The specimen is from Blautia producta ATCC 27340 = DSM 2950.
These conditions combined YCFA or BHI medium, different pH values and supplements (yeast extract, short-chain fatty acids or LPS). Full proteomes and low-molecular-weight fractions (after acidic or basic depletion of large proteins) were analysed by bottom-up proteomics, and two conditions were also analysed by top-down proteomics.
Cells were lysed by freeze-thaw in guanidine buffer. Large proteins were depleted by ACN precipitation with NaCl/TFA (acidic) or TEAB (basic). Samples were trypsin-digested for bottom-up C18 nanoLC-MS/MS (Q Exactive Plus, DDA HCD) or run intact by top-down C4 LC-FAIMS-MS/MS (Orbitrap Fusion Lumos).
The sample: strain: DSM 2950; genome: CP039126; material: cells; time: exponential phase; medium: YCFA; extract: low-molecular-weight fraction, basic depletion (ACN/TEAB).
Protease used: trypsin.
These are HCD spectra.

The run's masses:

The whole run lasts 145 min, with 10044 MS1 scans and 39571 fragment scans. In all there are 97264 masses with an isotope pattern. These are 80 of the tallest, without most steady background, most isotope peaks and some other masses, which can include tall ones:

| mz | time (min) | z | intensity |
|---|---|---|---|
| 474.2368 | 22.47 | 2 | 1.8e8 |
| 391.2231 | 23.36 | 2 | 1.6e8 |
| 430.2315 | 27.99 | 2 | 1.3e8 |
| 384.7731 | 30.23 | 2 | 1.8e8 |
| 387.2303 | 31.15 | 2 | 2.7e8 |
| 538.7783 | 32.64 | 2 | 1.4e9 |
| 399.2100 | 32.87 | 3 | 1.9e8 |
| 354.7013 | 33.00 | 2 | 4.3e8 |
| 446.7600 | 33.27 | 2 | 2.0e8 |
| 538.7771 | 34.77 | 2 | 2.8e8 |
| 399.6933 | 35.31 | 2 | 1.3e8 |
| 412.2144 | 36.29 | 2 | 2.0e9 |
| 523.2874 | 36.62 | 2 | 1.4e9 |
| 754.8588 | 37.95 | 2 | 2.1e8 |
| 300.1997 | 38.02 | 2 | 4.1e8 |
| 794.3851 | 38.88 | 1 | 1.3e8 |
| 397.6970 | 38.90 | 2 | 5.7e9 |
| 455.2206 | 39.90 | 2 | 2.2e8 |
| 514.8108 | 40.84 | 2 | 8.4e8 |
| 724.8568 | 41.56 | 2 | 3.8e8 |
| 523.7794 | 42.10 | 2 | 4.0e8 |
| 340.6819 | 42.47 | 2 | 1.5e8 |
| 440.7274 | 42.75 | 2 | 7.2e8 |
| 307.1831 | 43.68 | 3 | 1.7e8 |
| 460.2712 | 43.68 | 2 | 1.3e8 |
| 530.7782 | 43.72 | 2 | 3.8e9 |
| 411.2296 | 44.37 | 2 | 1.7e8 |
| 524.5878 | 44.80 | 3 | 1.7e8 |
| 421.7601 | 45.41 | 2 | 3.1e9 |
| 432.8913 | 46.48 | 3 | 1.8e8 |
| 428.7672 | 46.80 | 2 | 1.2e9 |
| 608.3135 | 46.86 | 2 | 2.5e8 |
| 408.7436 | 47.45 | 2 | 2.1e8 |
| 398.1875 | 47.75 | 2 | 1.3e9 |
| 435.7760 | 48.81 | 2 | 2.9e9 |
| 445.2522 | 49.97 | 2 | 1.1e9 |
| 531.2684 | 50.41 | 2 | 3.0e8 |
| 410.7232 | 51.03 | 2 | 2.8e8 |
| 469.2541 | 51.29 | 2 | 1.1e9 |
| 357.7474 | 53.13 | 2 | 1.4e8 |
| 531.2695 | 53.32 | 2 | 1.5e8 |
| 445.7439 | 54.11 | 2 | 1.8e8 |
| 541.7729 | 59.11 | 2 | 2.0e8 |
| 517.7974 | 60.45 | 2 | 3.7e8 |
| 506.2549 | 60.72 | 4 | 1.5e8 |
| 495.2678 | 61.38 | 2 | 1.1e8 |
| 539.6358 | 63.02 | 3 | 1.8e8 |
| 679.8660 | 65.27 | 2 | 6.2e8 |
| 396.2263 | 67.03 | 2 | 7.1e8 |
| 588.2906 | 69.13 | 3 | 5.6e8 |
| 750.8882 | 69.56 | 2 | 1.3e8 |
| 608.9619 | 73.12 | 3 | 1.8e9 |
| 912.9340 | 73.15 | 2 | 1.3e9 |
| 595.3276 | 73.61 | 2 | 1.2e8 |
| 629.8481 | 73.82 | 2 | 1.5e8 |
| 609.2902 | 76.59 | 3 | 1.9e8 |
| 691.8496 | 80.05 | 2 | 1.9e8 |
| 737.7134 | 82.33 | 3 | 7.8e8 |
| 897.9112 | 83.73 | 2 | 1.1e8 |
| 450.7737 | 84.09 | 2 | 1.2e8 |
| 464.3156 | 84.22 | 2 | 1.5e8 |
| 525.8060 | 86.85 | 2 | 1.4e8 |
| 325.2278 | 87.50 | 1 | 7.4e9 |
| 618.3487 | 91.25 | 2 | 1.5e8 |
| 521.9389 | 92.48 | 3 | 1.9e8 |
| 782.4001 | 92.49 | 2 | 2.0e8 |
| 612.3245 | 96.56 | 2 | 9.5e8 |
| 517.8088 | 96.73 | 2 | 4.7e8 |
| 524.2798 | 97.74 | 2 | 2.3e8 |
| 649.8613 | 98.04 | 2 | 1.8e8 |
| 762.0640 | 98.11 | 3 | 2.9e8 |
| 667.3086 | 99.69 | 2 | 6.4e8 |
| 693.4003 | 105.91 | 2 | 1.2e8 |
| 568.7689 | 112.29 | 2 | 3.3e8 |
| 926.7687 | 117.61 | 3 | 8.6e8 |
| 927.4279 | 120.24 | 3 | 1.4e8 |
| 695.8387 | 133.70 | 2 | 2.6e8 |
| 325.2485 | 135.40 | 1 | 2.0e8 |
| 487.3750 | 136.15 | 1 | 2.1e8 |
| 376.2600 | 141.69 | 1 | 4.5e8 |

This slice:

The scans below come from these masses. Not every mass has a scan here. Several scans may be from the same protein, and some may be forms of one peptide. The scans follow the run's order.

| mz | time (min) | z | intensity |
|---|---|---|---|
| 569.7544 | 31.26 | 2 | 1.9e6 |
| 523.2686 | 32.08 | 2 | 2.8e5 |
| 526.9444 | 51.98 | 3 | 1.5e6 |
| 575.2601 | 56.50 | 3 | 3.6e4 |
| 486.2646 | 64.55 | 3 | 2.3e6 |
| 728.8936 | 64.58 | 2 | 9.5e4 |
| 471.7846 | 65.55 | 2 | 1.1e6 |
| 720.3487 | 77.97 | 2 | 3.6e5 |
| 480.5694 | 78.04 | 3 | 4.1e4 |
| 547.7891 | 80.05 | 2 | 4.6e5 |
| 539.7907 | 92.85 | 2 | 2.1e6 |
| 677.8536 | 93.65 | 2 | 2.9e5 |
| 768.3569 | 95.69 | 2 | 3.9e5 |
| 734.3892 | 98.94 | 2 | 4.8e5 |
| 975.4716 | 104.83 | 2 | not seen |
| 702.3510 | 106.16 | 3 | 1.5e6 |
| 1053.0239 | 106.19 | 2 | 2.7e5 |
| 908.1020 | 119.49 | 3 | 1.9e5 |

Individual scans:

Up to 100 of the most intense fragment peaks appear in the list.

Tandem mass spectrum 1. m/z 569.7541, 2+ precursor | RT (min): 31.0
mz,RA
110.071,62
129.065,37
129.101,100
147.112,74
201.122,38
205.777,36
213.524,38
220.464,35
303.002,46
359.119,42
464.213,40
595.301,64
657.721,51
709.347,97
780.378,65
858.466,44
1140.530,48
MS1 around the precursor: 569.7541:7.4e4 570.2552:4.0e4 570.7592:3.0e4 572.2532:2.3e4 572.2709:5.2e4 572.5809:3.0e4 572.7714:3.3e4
Peptide: AGDDANTAFEK - 99%
Source protein: NIF system FeS cluster assembly NifU N-terminal domain-containing protein (GXM18_28790, A0ABX6JK37)
Ions assigned:
129.07	b2
129.10	y1-18
147.11	y1
359.12	b4
595.30	y5
709.35	y6
780.38	y7

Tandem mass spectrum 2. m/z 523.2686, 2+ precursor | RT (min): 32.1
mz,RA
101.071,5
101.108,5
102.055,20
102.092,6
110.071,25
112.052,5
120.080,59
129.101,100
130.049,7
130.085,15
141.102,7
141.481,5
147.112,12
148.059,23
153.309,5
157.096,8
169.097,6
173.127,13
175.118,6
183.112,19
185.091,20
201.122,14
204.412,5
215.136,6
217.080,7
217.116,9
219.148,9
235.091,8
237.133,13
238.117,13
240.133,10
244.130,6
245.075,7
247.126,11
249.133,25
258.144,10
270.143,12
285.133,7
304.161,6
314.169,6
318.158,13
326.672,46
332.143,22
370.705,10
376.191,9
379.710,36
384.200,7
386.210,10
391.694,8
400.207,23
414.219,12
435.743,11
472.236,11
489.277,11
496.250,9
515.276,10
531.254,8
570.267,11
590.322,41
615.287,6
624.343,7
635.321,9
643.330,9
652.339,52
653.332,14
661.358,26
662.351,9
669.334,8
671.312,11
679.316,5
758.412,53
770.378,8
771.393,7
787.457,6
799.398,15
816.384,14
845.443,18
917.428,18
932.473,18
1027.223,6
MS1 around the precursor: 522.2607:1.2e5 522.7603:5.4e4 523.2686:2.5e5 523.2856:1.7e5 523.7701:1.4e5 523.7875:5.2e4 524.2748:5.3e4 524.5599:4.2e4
Peptide: KTGEVHFVE - 99%
Source protein: NAD(P)H nitroreductase (GXM18_01460, A0ABX6J4S3)
Ions assigned:
101.11	a1
102.06	E immonium
110.07	H immonium
120.08	F immonium
130.05	y1-18
148.06	y1
247.13	y2
258.14	b5^2
270.14	b3-17
318.16	b6-17^2
326.67	b6^2
384.20	int(VHF)
391.69	b7-17^2
400.21	b7^2
515.28	b5
531.25	y4
624.34	a6
652.34	b6
799.40	b7
816.38	y7
917.43	y8
Probable co-eluting peptide: LSSPATLNSR (2+), giving y1 175.12, b2 201.12, y3 376.19, y4 489.28, y5 590.32, y6 661.36, y7 758.41, y8 845.44, y9 932.47

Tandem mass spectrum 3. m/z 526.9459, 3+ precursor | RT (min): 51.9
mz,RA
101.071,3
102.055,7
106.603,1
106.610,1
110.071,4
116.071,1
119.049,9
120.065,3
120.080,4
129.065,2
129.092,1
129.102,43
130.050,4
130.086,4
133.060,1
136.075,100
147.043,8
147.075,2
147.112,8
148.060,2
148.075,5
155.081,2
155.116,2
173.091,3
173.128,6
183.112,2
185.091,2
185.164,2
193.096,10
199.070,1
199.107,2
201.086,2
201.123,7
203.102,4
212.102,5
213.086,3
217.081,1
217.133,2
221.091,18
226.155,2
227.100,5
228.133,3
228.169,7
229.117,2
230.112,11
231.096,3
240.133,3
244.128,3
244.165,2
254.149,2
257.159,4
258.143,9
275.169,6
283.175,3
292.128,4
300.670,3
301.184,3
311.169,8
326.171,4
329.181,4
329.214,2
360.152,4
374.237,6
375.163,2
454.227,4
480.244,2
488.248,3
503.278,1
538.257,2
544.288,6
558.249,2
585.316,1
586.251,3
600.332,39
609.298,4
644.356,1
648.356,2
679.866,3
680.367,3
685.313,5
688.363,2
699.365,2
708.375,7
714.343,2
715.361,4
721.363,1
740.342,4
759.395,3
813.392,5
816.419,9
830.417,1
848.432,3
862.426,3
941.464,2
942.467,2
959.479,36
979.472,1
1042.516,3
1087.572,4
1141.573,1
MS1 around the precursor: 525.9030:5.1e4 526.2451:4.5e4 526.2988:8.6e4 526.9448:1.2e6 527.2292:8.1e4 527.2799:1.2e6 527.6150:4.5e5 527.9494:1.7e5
Peptide: YGATVKPFDPEVQK - 99%
Source protein: Oxaloacetate decarboxylase subunit alpha (GXM18_01765, A0ABX6J695)
Ions assigned:
101.07	Q immonium
102.06	E immonium
120.08	F immonium
129.07	int(GA)
129.10	y1-18
130.09	y1-17
136.08	Y immonium
147.11	y1
155.08	int(AT-18)
173.09	int(AT)
173.13	int(TV-28)
183.11	int(TV-18)
185.09	int(DP-28)
193.10	a2
199.11	int(PE-28)
201.12	int(TV)
212.10	int(GAT-18)
213.09	int(DP)
221.09	b2
226.16	int(KP)
227.10	int(PE)
228.13	int(VQ)
228.17	int(VK)
229.12	int(EV)
230.11	int(GAT)
257.16	y2-18
258.14	y2-17
275.17	y2
292.13	b3
300.67	y5^2
326.17	int(PEV)
329.18	int(GATV)
329.21	int(TVK)
360.15	int(PFD)
374.24	y3
375.16	b4-18
454.23	int(PEVQ)
480.24	y8^2
488.25	int(KPFD)
503.28	y4
544.29	y9^2
585.32	y10-17^2
586.25	int(PFDPE)
600.33	y5
644.36	y11^2
679.87	y12^2
680.37	y12^2 isotope
685.31	int(PFDPEV)
699.37	y13-18^2
708.38	y13^2
715.36	y6
862.43	y7
941.46	y8-18
942.47	y8-18 isotope
959.48	y8
979.47	b9
1087.57	y9

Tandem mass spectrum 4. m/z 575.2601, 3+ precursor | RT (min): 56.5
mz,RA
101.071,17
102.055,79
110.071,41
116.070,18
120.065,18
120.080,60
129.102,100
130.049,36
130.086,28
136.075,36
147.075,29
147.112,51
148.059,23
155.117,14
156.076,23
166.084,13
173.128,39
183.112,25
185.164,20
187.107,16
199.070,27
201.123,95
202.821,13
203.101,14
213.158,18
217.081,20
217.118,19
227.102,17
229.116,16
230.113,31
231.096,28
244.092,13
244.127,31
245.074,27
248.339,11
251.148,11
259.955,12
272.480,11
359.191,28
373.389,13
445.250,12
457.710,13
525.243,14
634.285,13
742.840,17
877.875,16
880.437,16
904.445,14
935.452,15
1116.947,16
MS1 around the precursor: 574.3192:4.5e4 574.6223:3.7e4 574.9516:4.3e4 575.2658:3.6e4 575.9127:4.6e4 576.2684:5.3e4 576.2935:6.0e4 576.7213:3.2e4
Peptide: no peptide assigned

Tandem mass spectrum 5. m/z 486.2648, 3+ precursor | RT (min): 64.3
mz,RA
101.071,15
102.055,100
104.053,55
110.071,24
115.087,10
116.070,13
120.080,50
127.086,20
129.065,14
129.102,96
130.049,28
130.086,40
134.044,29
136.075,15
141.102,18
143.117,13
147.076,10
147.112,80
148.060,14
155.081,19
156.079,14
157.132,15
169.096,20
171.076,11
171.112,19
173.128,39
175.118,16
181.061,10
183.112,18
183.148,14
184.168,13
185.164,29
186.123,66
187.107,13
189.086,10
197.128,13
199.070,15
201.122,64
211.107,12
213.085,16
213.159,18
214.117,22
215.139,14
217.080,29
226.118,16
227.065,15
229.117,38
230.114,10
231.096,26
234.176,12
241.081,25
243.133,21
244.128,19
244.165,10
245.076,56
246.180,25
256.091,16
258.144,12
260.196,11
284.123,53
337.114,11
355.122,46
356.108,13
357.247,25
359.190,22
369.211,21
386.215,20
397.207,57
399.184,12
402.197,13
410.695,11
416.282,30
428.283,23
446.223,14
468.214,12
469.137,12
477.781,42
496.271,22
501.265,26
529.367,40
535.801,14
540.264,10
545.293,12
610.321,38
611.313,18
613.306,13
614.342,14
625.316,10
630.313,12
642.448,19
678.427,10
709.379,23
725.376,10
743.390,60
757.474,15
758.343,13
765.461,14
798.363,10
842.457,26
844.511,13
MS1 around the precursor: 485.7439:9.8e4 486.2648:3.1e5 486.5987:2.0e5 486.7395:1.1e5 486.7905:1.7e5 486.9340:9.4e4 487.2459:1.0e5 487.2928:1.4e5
Peptide: LGTDTGFSHIAPLK - 90%
Source protein: DUF2284 domain-containing protein (PMF13cell1_01632, A0A4P6LUL2)
Ions assigned:
110.07	H immonium
120.08	F immonium
129.10	y1-18
130.09	y1-17
143.12	a2
147.11	y1
171.11	b2
244.17	a3
260.20	y2
357.25	y3
428.28	y4
535.80	y10^2
678.43	y6
765.46	y7
Probable co-eluting peptide: QSDILAVVK (2+), giving y2 246.18, y4 416.28, y5 529.37, y6 642.45, y7 757.47, y8 844.51

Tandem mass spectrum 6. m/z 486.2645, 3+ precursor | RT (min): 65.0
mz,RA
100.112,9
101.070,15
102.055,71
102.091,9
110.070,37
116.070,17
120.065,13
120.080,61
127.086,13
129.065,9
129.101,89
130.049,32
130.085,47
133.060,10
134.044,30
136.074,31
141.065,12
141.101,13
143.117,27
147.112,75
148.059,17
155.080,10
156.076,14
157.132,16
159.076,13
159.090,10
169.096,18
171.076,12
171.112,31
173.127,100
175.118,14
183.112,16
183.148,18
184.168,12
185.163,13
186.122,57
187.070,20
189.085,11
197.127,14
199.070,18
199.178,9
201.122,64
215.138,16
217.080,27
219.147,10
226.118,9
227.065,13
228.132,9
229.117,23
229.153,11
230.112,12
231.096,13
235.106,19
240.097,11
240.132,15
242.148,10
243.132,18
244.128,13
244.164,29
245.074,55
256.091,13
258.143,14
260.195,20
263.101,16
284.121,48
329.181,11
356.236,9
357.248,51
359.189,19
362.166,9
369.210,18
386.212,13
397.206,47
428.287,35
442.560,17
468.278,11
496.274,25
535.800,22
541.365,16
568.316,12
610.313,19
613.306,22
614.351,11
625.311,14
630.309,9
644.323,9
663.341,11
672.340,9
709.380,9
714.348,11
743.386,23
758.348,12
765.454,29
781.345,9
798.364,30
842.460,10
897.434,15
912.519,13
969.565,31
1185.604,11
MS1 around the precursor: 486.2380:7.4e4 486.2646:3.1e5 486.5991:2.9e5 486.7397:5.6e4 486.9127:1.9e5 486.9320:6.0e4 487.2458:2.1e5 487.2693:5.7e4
The same precursor as scan 5. Recurring here: scan 5's b2, y1, y2, y3, y4, y7 and y10^2.
Peptide: LGTDTGFSHIAPLK - 99%
Source protein: DUF2284 domain-containing protein (PMF13cell1_01632, A0A4P6LUL2)
Ions assigned:
110.07	H immonium
120.08	F immonium
129.10	y1-18
130.09	y1-17
143.12	a2
147.11	y1
171.11	b2
244.16	a3
260.20	y2
357.25	y3
428.29	y4
535.80	y10^2
541.37	y5
663.34	y13-18^2
672.34	y13^2
765.45	y7
912.52	y8
969.57	y9
1185.60	y11

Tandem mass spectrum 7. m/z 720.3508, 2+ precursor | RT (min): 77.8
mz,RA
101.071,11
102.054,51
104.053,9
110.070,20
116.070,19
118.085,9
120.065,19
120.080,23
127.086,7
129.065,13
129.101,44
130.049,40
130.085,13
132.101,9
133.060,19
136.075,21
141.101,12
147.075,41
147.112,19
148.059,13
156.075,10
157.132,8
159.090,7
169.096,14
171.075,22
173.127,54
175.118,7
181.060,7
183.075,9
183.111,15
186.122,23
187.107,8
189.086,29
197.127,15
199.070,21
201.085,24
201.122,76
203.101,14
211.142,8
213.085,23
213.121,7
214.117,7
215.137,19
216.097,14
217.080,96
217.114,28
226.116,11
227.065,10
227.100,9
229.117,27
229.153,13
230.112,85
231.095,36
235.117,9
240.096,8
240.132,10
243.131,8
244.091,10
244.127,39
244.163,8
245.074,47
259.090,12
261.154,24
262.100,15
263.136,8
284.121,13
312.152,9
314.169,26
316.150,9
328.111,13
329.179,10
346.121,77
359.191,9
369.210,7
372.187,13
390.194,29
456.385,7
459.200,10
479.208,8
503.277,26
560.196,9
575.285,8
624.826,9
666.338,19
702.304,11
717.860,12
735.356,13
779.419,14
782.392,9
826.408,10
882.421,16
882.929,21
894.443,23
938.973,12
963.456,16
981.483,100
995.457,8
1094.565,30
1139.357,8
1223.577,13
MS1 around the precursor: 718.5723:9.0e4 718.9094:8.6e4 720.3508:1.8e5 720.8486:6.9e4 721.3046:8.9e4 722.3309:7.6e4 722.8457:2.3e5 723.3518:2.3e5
Peptide: TDEISDLYIEGGK - 99%
Source protein: Dihydroorotase (pyrC, A0ABX6J5Q0)
Ions assigned:
102.05	E immonium
129.10	y1-18
130.09	y1-17
136.08	Y immonium
147.11	y1
186.12	y2-18
187.11	y2-17
189.09	a2
199.07	b2-18
217.08	b2
244.09	int(EGG)
244.13	y3-17
261.15	y3
316.15	int(ISD)
328.11	b3-18
346.12	b3
372.19	y4-18
390.19	y4
459.20	b4
479.21	int(SDLY)
503.28	y5
666.34	y6
779.42	y7
894.44	y8
963.46	y9-18
981.48	y9
1094.57	y10

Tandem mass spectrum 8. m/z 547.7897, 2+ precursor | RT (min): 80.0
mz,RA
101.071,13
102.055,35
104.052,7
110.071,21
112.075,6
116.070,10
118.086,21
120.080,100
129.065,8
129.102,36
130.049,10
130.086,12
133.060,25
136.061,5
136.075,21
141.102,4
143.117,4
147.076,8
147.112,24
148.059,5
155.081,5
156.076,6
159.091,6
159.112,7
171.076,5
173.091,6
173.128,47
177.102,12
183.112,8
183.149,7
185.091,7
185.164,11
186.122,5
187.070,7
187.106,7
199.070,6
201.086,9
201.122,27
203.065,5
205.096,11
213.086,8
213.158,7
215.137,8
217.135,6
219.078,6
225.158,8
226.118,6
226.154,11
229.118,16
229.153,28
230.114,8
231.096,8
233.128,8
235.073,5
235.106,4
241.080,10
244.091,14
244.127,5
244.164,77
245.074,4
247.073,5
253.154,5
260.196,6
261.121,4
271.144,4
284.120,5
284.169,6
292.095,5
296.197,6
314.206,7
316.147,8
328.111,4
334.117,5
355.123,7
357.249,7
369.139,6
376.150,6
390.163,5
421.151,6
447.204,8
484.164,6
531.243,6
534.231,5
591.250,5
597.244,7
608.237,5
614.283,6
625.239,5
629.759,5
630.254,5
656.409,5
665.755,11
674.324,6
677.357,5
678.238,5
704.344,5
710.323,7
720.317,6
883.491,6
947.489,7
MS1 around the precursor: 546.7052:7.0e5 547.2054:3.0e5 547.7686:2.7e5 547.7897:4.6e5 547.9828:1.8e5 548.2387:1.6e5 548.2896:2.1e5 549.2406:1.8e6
Peptide: FGSM[Oxidation]WLIPK - 99%
Source protein: DNA-binding protein (GXM18_07410, A0ABX6J969)
Ions assigned:
104.05	M immonium
120.08	F immonium
129.10	y1-18
130.09	y1-17
147.11	y1
159.09	W immonium
177.10	a2
205.10	b2
226.15	y2-18
244.16	y2
292.10	int(GSM[Oxidation])
357.25	y3
421.15	b4-18
447.20	int(M[Oxidation]WL)
597.24	a5
625.24	b5
656.41	y5
674.32	b6-64
720.32	b6-18
947.49	y8

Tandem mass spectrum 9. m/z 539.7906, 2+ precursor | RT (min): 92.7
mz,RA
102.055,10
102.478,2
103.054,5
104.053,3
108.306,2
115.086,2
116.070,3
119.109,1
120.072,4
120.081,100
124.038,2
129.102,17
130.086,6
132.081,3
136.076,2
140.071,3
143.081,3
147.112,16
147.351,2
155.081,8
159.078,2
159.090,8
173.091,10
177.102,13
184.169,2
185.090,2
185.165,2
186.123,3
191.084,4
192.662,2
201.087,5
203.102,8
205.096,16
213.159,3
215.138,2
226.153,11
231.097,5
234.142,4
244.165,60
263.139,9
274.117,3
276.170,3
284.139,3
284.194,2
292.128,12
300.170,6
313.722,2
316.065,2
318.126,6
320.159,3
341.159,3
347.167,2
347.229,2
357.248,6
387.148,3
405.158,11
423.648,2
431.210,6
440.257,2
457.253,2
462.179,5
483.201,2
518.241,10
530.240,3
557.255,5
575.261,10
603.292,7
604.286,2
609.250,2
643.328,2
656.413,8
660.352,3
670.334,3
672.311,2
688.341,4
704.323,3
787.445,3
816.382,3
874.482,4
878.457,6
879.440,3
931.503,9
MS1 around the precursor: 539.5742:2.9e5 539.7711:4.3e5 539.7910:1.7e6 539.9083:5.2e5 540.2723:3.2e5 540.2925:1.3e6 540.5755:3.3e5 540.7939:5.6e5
Relative to scan 8, this peptide measures about 16.00 Da lighter. Recurring here: scan 8's b2, y1, y2, y3 and y5. Moved by the same mass: that scan's b5 to 609.25, y8 to 931.50.
Peptide: FGSMWLIPK - 99%
Source protein: DNA-binding protein (GXM18_07410, A0ABX6J969)
Ions assigned:
104.05	M immonium
120.08	F immonium
129.10	y1-18
130.09	y1-17
147.11	y1
159.09	W immonium
177.10	a2
205.10	b2
226.15	y2-18
244.17	y2
274.12	b3-18
292.13	b3
300.17	int(WL)
318.13	int(MW)
357.25	y3
405.16	b4-18
431.21	int(MWL)
457.25	y8-18^2
462.18	int(GSMW)
518.24	int(SMWL)
609.25	b5
656.41	y5
704.32	b6-18
787.45	y6
874.48	y7
931.50	y8

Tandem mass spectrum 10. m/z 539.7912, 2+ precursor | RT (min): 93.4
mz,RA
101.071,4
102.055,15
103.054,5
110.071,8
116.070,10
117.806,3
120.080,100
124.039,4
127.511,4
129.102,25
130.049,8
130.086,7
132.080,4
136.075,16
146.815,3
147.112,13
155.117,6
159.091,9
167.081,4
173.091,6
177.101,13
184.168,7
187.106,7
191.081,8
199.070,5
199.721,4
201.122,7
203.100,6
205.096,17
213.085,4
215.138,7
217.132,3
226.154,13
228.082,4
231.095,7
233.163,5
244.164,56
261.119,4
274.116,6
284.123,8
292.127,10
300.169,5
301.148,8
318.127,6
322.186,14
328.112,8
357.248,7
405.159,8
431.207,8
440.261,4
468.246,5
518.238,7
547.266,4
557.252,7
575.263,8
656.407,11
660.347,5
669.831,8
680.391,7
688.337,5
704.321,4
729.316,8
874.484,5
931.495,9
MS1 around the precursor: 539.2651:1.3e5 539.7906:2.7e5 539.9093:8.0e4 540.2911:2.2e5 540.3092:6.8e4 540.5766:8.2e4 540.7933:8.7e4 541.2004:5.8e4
Same precursor as scan 9. The peaks in common include scan 9's b2, b3, y1, y2, y3, y5, y7 and y8.
Peptide: FGSMWLIPK - 99%
Source protein: DNA-binding protein (GXM18_07410, A0ABX6J969)
Ions assigned:
120.08	F immonium
129.10	y1-18
130.09	y1-17
147.11	y1
159.09	W immonium
177.10	a2
205.10	b2
226.15	y2-18
244.16	y2
274.12	b3-18
292.13	b3
300.17	int(WL)
318.13	int(MW)
357.25	y3
405.16	b4-18
431.21	int(MWL)
518.24	int(SMWL)
656.41	y5
704.32	b6-18
874.48	y7
931.50	y8

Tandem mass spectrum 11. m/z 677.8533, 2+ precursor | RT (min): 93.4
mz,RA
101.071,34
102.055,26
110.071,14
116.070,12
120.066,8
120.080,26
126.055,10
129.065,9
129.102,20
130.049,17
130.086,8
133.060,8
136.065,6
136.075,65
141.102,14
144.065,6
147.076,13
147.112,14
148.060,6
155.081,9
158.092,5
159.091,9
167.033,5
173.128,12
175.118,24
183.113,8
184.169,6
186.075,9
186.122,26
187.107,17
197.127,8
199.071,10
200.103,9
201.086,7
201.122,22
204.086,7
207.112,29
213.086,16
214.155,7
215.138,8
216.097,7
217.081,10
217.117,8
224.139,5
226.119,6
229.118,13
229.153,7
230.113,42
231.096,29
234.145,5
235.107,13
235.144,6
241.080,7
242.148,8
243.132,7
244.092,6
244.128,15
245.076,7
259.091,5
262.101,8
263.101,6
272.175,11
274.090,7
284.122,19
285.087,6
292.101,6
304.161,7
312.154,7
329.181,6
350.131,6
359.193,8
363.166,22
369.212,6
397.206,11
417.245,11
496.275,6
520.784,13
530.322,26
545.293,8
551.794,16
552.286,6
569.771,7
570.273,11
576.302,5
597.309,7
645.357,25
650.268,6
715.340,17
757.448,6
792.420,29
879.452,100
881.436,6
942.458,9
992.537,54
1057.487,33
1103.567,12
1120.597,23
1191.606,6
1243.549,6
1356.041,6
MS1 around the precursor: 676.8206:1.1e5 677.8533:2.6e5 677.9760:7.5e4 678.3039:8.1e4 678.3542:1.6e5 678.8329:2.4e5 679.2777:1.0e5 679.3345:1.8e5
Peptide: YAQLSFDIIER - 99%
Source protein: Phage tail protein (GXM18_17980, A0ABX6JEL4)
Ions assigned:
101.07	Q immonium
102.06	E immonium
120.08	F immonium
136.08	Y immonium
158.09	y1-17
175.12	y1
207.11	a2
235.11	b2
304.16	y2
329.18	int(QLS)
350.13	int(SFD)
363.17	b3
417.25	y3
530.32	y4
551.79	y9-18^2
552.29	y9-17^2
645.36	y5
792.42	y6
879.45	y7
992.54	y8
1103.57	y9-17
1120.60	y9

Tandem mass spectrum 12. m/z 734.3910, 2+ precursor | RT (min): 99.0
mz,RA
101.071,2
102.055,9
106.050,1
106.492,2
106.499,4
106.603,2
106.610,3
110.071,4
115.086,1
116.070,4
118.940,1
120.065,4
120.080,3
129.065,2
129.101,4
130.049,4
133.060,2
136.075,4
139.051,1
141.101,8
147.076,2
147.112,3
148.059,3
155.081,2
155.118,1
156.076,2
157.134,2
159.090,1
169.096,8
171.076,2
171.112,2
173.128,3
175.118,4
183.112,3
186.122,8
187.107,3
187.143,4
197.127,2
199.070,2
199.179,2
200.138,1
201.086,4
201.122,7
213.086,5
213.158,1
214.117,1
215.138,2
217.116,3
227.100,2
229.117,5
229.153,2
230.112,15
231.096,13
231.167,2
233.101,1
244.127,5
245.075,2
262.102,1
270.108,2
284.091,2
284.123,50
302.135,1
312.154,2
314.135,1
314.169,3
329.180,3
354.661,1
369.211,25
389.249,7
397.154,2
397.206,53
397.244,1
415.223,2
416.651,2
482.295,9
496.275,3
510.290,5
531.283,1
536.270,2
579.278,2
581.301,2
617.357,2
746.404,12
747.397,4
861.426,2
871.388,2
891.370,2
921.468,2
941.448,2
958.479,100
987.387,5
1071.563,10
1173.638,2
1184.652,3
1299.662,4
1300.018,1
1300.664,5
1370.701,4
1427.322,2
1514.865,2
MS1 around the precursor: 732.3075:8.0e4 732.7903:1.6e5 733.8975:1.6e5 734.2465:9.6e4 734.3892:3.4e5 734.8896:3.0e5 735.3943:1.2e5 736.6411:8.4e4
Peptide: PADLIPDELDTLR - 99%
Source protein: Oxaloacetate decarboxylase subunit alpha (GXM18_01765, A0ABX6J695)
Ions assigned:
102.06	E immonium
141.10	a2
169.10	b2
175.12	y1
187.14	int(TL-28)
197.13	int(TL-18)
201.12	int(DL-28)
213.09	int(PD)
215.14	int(TL)
229.12	int(DL)
245.08	int(DE)
284.12	b3
369.21	a4
389.25	y3
397.21	b4
482.30	a5
510.29	b5
617.36	y5
746.40	y6
861.43	y7
941.45	y8-17
958.48	y8
1071.56	y9
1184.65	y10
1299.66	y11
1300.66	y11 isotope
1370.70	y12

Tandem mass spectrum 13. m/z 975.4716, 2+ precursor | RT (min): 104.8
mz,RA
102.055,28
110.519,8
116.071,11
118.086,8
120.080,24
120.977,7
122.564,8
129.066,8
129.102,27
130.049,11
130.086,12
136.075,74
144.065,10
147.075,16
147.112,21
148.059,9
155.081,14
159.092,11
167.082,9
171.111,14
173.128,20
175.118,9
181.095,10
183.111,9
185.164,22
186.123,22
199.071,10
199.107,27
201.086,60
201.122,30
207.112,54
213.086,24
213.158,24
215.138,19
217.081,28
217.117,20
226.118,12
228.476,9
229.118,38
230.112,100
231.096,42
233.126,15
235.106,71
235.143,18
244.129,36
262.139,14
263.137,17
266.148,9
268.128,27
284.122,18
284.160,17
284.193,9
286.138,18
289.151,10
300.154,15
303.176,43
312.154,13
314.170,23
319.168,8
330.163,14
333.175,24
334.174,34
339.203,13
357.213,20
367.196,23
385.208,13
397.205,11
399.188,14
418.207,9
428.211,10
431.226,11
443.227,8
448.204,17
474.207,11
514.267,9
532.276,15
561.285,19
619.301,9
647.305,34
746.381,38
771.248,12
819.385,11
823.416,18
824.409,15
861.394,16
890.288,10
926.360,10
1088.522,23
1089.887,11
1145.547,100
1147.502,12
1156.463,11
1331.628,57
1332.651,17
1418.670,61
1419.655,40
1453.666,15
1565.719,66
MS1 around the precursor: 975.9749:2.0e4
Peptide: TPSVFSWGLNDVSAADAGR - 99%
Source protein: Phage tail protein (GXM18_17980, A0ABX6JEL4)
Ions assigned:
120.08	F immonium
159.09	W immonium
171.11	a2
175.12	y1
181.10	b2-18
199.11	b2
230.11	int(SAA)
266.15	int(PSV-18)
268.13	b3-18
284.16	int(PSV)
286.14	b3
303.18	y3
334.17	int(SVF)
357.21	a4
367.20	b4-18
385.21	b4
418.21	y4
431.23	int(PSVF)
514.27	b5-18
532.28	b5
619.30	b6
647.31	y7
746.38	y8
861.39	y9
1088.52	y11
1145.55	y12
1331.63	y13
1418.67	y14
1565.72	y15

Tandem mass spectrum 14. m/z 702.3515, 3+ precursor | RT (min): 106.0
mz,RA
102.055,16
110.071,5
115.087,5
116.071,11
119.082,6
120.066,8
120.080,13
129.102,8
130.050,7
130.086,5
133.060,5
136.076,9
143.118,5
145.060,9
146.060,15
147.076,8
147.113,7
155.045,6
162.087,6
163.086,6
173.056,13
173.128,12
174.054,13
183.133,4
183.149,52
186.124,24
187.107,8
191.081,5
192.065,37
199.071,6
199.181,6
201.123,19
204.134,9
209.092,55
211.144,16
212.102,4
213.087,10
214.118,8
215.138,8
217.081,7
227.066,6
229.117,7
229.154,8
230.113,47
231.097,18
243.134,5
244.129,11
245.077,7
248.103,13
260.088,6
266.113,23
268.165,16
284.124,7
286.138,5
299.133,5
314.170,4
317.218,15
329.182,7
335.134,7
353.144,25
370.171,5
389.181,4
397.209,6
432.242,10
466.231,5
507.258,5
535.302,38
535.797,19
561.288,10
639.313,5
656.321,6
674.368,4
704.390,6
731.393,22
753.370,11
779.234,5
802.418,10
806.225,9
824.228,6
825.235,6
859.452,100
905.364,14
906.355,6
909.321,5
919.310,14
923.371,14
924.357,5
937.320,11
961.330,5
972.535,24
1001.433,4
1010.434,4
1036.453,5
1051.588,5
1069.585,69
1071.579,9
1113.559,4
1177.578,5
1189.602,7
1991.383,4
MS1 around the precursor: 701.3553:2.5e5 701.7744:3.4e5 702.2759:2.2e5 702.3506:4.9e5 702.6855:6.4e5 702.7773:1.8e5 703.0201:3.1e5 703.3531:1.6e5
Peptide: TQSAFSEDGLPIGAGLEDLGK - 99%
Source protein: NIF system FeS cluster assembly NifU N-terminal domain-containing protein (GXM18_28790, A0ABX6JK37)
Ions assigned:
102.06	E immonium
120.08	F immonium
129.10	y1-18
130.09	y1-17
147.11	y1
186.12	y2-18
187.11	y2-17
204.13	y2
212.10	b2-18
213.09	b2-17
230.11	b2
268.17	int(GLP)
286.14	int(DGL)
299.13	b3-18
317.22	y3
370.17	b4-18
432.24	y4
535.30	y11^2
561.29	y5
674.37	y6
731.39	y7
859.45	y9
905.36	b9-18
906.36	b9-17
923.37	b9
972.54	y10
1036.45	b10
1069.59	y11

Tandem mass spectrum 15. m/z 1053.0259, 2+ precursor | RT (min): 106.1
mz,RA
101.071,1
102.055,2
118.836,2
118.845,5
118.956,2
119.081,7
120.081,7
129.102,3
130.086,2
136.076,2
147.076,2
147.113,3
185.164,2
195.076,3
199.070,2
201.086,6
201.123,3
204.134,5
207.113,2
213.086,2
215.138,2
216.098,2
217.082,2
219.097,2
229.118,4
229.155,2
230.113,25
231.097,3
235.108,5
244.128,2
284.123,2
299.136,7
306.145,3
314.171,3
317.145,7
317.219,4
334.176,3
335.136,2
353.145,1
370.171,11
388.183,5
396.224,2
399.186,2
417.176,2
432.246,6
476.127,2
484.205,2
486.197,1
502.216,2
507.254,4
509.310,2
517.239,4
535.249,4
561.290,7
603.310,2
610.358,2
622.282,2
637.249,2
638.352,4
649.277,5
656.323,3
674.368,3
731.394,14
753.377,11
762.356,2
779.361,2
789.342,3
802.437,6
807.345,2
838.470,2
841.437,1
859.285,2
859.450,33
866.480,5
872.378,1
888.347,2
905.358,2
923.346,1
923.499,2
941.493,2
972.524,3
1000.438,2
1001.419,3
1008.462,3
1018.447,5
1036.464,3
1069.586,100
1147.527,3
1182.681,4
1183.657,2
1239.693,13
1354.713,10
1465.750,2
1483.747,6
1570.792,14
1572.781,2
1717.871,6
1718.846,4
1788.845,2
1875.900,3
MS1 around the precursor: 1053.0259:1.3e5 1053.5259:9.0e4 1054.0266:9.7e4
The same neutral mass as scan 14, at another charge and at about the same time. Recurring here: that scan's y3, y4, y5, y6, y7, y9, y10 and y11.
Peptide: TQSAFSEDGLPIGAGLEDLGK - 99%
Source protein: NIF system FeS cluster assembly NifU N-terminal domain-containing protein (GXM18_28790, A0ABX6JK37)
Ions assigned:
101.07	Q immonium
102.06	E immonium
120.08	F immonium
129.10	y1-18
130.09	y1-17
147.11	y1
199.07	int(SE-18)
201.12	int(DL-28)
204.13	y2
207.11	int(FS-28)
213.09	b2-17
216.10	int(QS)
217.08	int(SE)
229.12	int(DL)
230.11	b2
235.11	int(FS)
299.14	b3-18
306.15	int(SAF)
317.15	b3
317.22	y3
370.17	b4-18
388.18	b4
396.22	int(PIGAG)
432.25	y4
507.25	a5
509.31	int(PIGAGL)
517.24	b5-18
535.25	b5
561.29	y5
622.28	b6
674.37	y6
731.39	y7
802.44	y8
841.44	y9-18
859.45	y9
905.36	b9-18
972.52	y10
1008.46	a10
1018.45	b10-18
1036.46	b10
1069.59	y11
1182.68	y12
1239.69	y13
1354.71	y14
1465.75	y15-18
1483.75	y15
1570.79	y16
1717.87	y17
1788.85	b18

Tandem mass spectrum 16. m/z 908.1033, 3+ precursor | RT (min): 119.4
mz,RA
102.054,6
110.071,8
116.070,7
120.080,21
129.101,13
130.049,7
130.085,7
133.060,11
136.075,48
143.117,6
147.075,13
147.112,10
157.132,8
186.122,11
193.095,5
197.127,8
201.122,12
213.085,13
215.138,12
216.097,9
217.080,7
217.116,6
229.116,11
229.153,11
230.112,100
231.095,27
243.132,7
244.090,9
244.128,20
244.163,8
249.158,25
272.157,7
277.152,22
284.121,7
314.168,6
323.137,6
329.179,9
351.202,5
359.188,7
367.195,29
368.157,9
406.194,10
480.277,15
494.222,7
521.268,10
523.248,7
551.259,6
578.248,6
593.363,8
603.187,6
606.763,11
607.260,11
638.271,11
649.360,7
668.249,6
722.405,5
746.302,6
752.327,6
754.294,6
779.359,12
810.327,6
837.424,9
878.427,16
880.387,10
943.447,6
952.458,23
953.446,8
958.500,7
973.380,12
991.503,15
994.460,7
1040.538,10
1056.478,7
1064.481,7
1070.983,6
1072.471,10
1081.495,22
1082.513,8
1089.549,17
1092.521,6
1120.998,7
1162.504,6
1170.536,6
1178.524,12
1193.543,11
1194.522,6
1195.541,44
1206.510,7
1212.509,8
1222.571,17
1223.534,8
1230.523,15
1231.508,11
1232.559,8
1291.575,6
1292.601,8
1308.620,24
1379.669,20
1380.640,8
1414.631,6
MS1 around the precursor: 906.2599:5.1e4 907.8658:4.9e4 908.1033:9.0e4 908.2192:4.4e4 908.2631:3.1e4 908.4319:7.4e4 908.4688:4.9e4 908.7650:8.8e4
Peptide: YLEMTDGYVTGIALNEDDEIIGYK - 90%
Source protein: NIF system FeS cluster assembly NifU N-terminal domain-containing protein (GXM18_28790, A0ABX6JK37)
Ions assigned:
102.05	E immonium
129.10	y1-18
130.09	y1-17
136.08	Y immonium
147.08	y2-17^2
147.11	y1
249.16	a2
272.16	int(TGI)
277.15	b2
367.20	y3
406.19	b3
480.28	y4
593.36	y5
638.27	b5
722.41	y6
810.33	b7
837.42	y7
952.46	y8
973.38	b8
1064.48	y9-17
1072.47	b9
1081.50	y9
1178.52	y10-17
1195.54	y10
1212.51	b11-18
1230.52	b11
1291.58	y11-17
1308.62	y11
1379.67	y12
1414.63	b13

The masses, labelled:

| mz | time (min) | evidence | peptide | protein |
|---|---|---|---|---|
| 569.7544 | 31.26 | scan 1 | AGDDANTAFEK | NIF system FeS cluster assembly NifU N-terminal domain-containing protein (A0ABX6JK37) |
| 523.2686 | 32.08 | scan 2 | KTGEVHFVE | NAD(P)H nitroreductase (A0ABX6J4S3) |
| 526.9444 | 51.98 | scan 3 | YGATVKPFDPEVQK | Oxaloacetate decarboxylase subunit alpha (A0ABX6J695) |
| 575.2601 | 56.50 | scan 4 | unassigned | - |
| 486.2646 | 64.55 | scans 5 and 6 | LGTDTGFSHIAPLK | DUF2284 domain-containing protein (A0A4P6LUL2) |
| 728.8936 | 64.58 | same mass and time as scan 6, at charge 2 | LGTDTGFSHIAPLK | DUF2284 domain-containing protein (A0A4P6LUL2) |
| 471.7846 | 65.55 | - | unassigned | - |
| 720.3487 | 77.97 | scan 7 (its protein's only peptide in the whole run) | TDEISDLYIEGGK | pyrC (rests on one peptide) |
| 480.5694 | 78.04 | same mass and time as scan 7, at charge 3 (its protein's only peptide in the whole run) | TDEISDLYIEGGK | pyrC (rests on one peptide) |
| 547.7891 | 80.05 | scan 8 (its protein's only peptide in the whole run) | FGSM[Oxidation]WLIPK | DNA-binding protein (A0ABX6J969) (rests on one peptide) |
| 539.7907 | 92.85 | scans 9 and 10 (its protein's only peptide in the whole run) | FGSMWLIPK | DNA-binding protein (A0ABX6J969) (rests on one peptide) |
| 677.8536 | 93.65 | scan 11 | YAQLSFDIIER | Phage tail protein (A0ABX6JEL4) |
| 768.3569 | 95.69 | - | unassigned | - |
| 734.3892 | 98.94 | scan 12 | PADLIPDELDTLR | Oxaloacetate decarboxylase subunit alpha (A0ABX6J695) |
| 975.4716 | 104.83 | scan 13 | TPSVFSWGLNDVSAADAGR | Phage tail protein (A0ABX6JEL4) |
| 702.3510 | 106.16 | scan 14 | TQSAFSEDGLPIGAGLEDLGK | NIF system FeS cluster assembly NifU N-terminal domain-containing protein (A0ABX6JK37) |
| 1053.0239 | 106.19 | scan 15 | TQSAFSEDGLPIGAGLEDLGK | NIF system FeS cluster assembly NifU N-terminal domain-containing protein (A0ABX6JK37) |
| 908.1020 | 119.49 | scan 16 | YLEMTDGYVTGIALNEDDEIIGYK | NIF system FeS cluster assembly NifU N-terminal domain-containing protein (A0ABX6JK37) |

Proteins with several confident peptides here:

- Scans 1, 14, 15 and 16: 3 peptides of NIF system FeS cluster assembly NifU N-terminal domain-containing protein (GXM18_28790, A0ABX6JK37). These scans cover residues 125-145, 164-187 and 200-210 of its 230 residues.
- Scans 3 and 12: 2 peptides of Oxaloacetate decarboxylase subunit alpha (GXM18_01765, A0ABX6J695). These scans cover residues 381-394 and 407-419 of its 470 residues.
- Scans 11 and 13: 2 peptides of Phage tail protein (GXM18_17980, A0ABX6JEL4). These scans cover residues 13-31 and 108-118 of its 118 residues.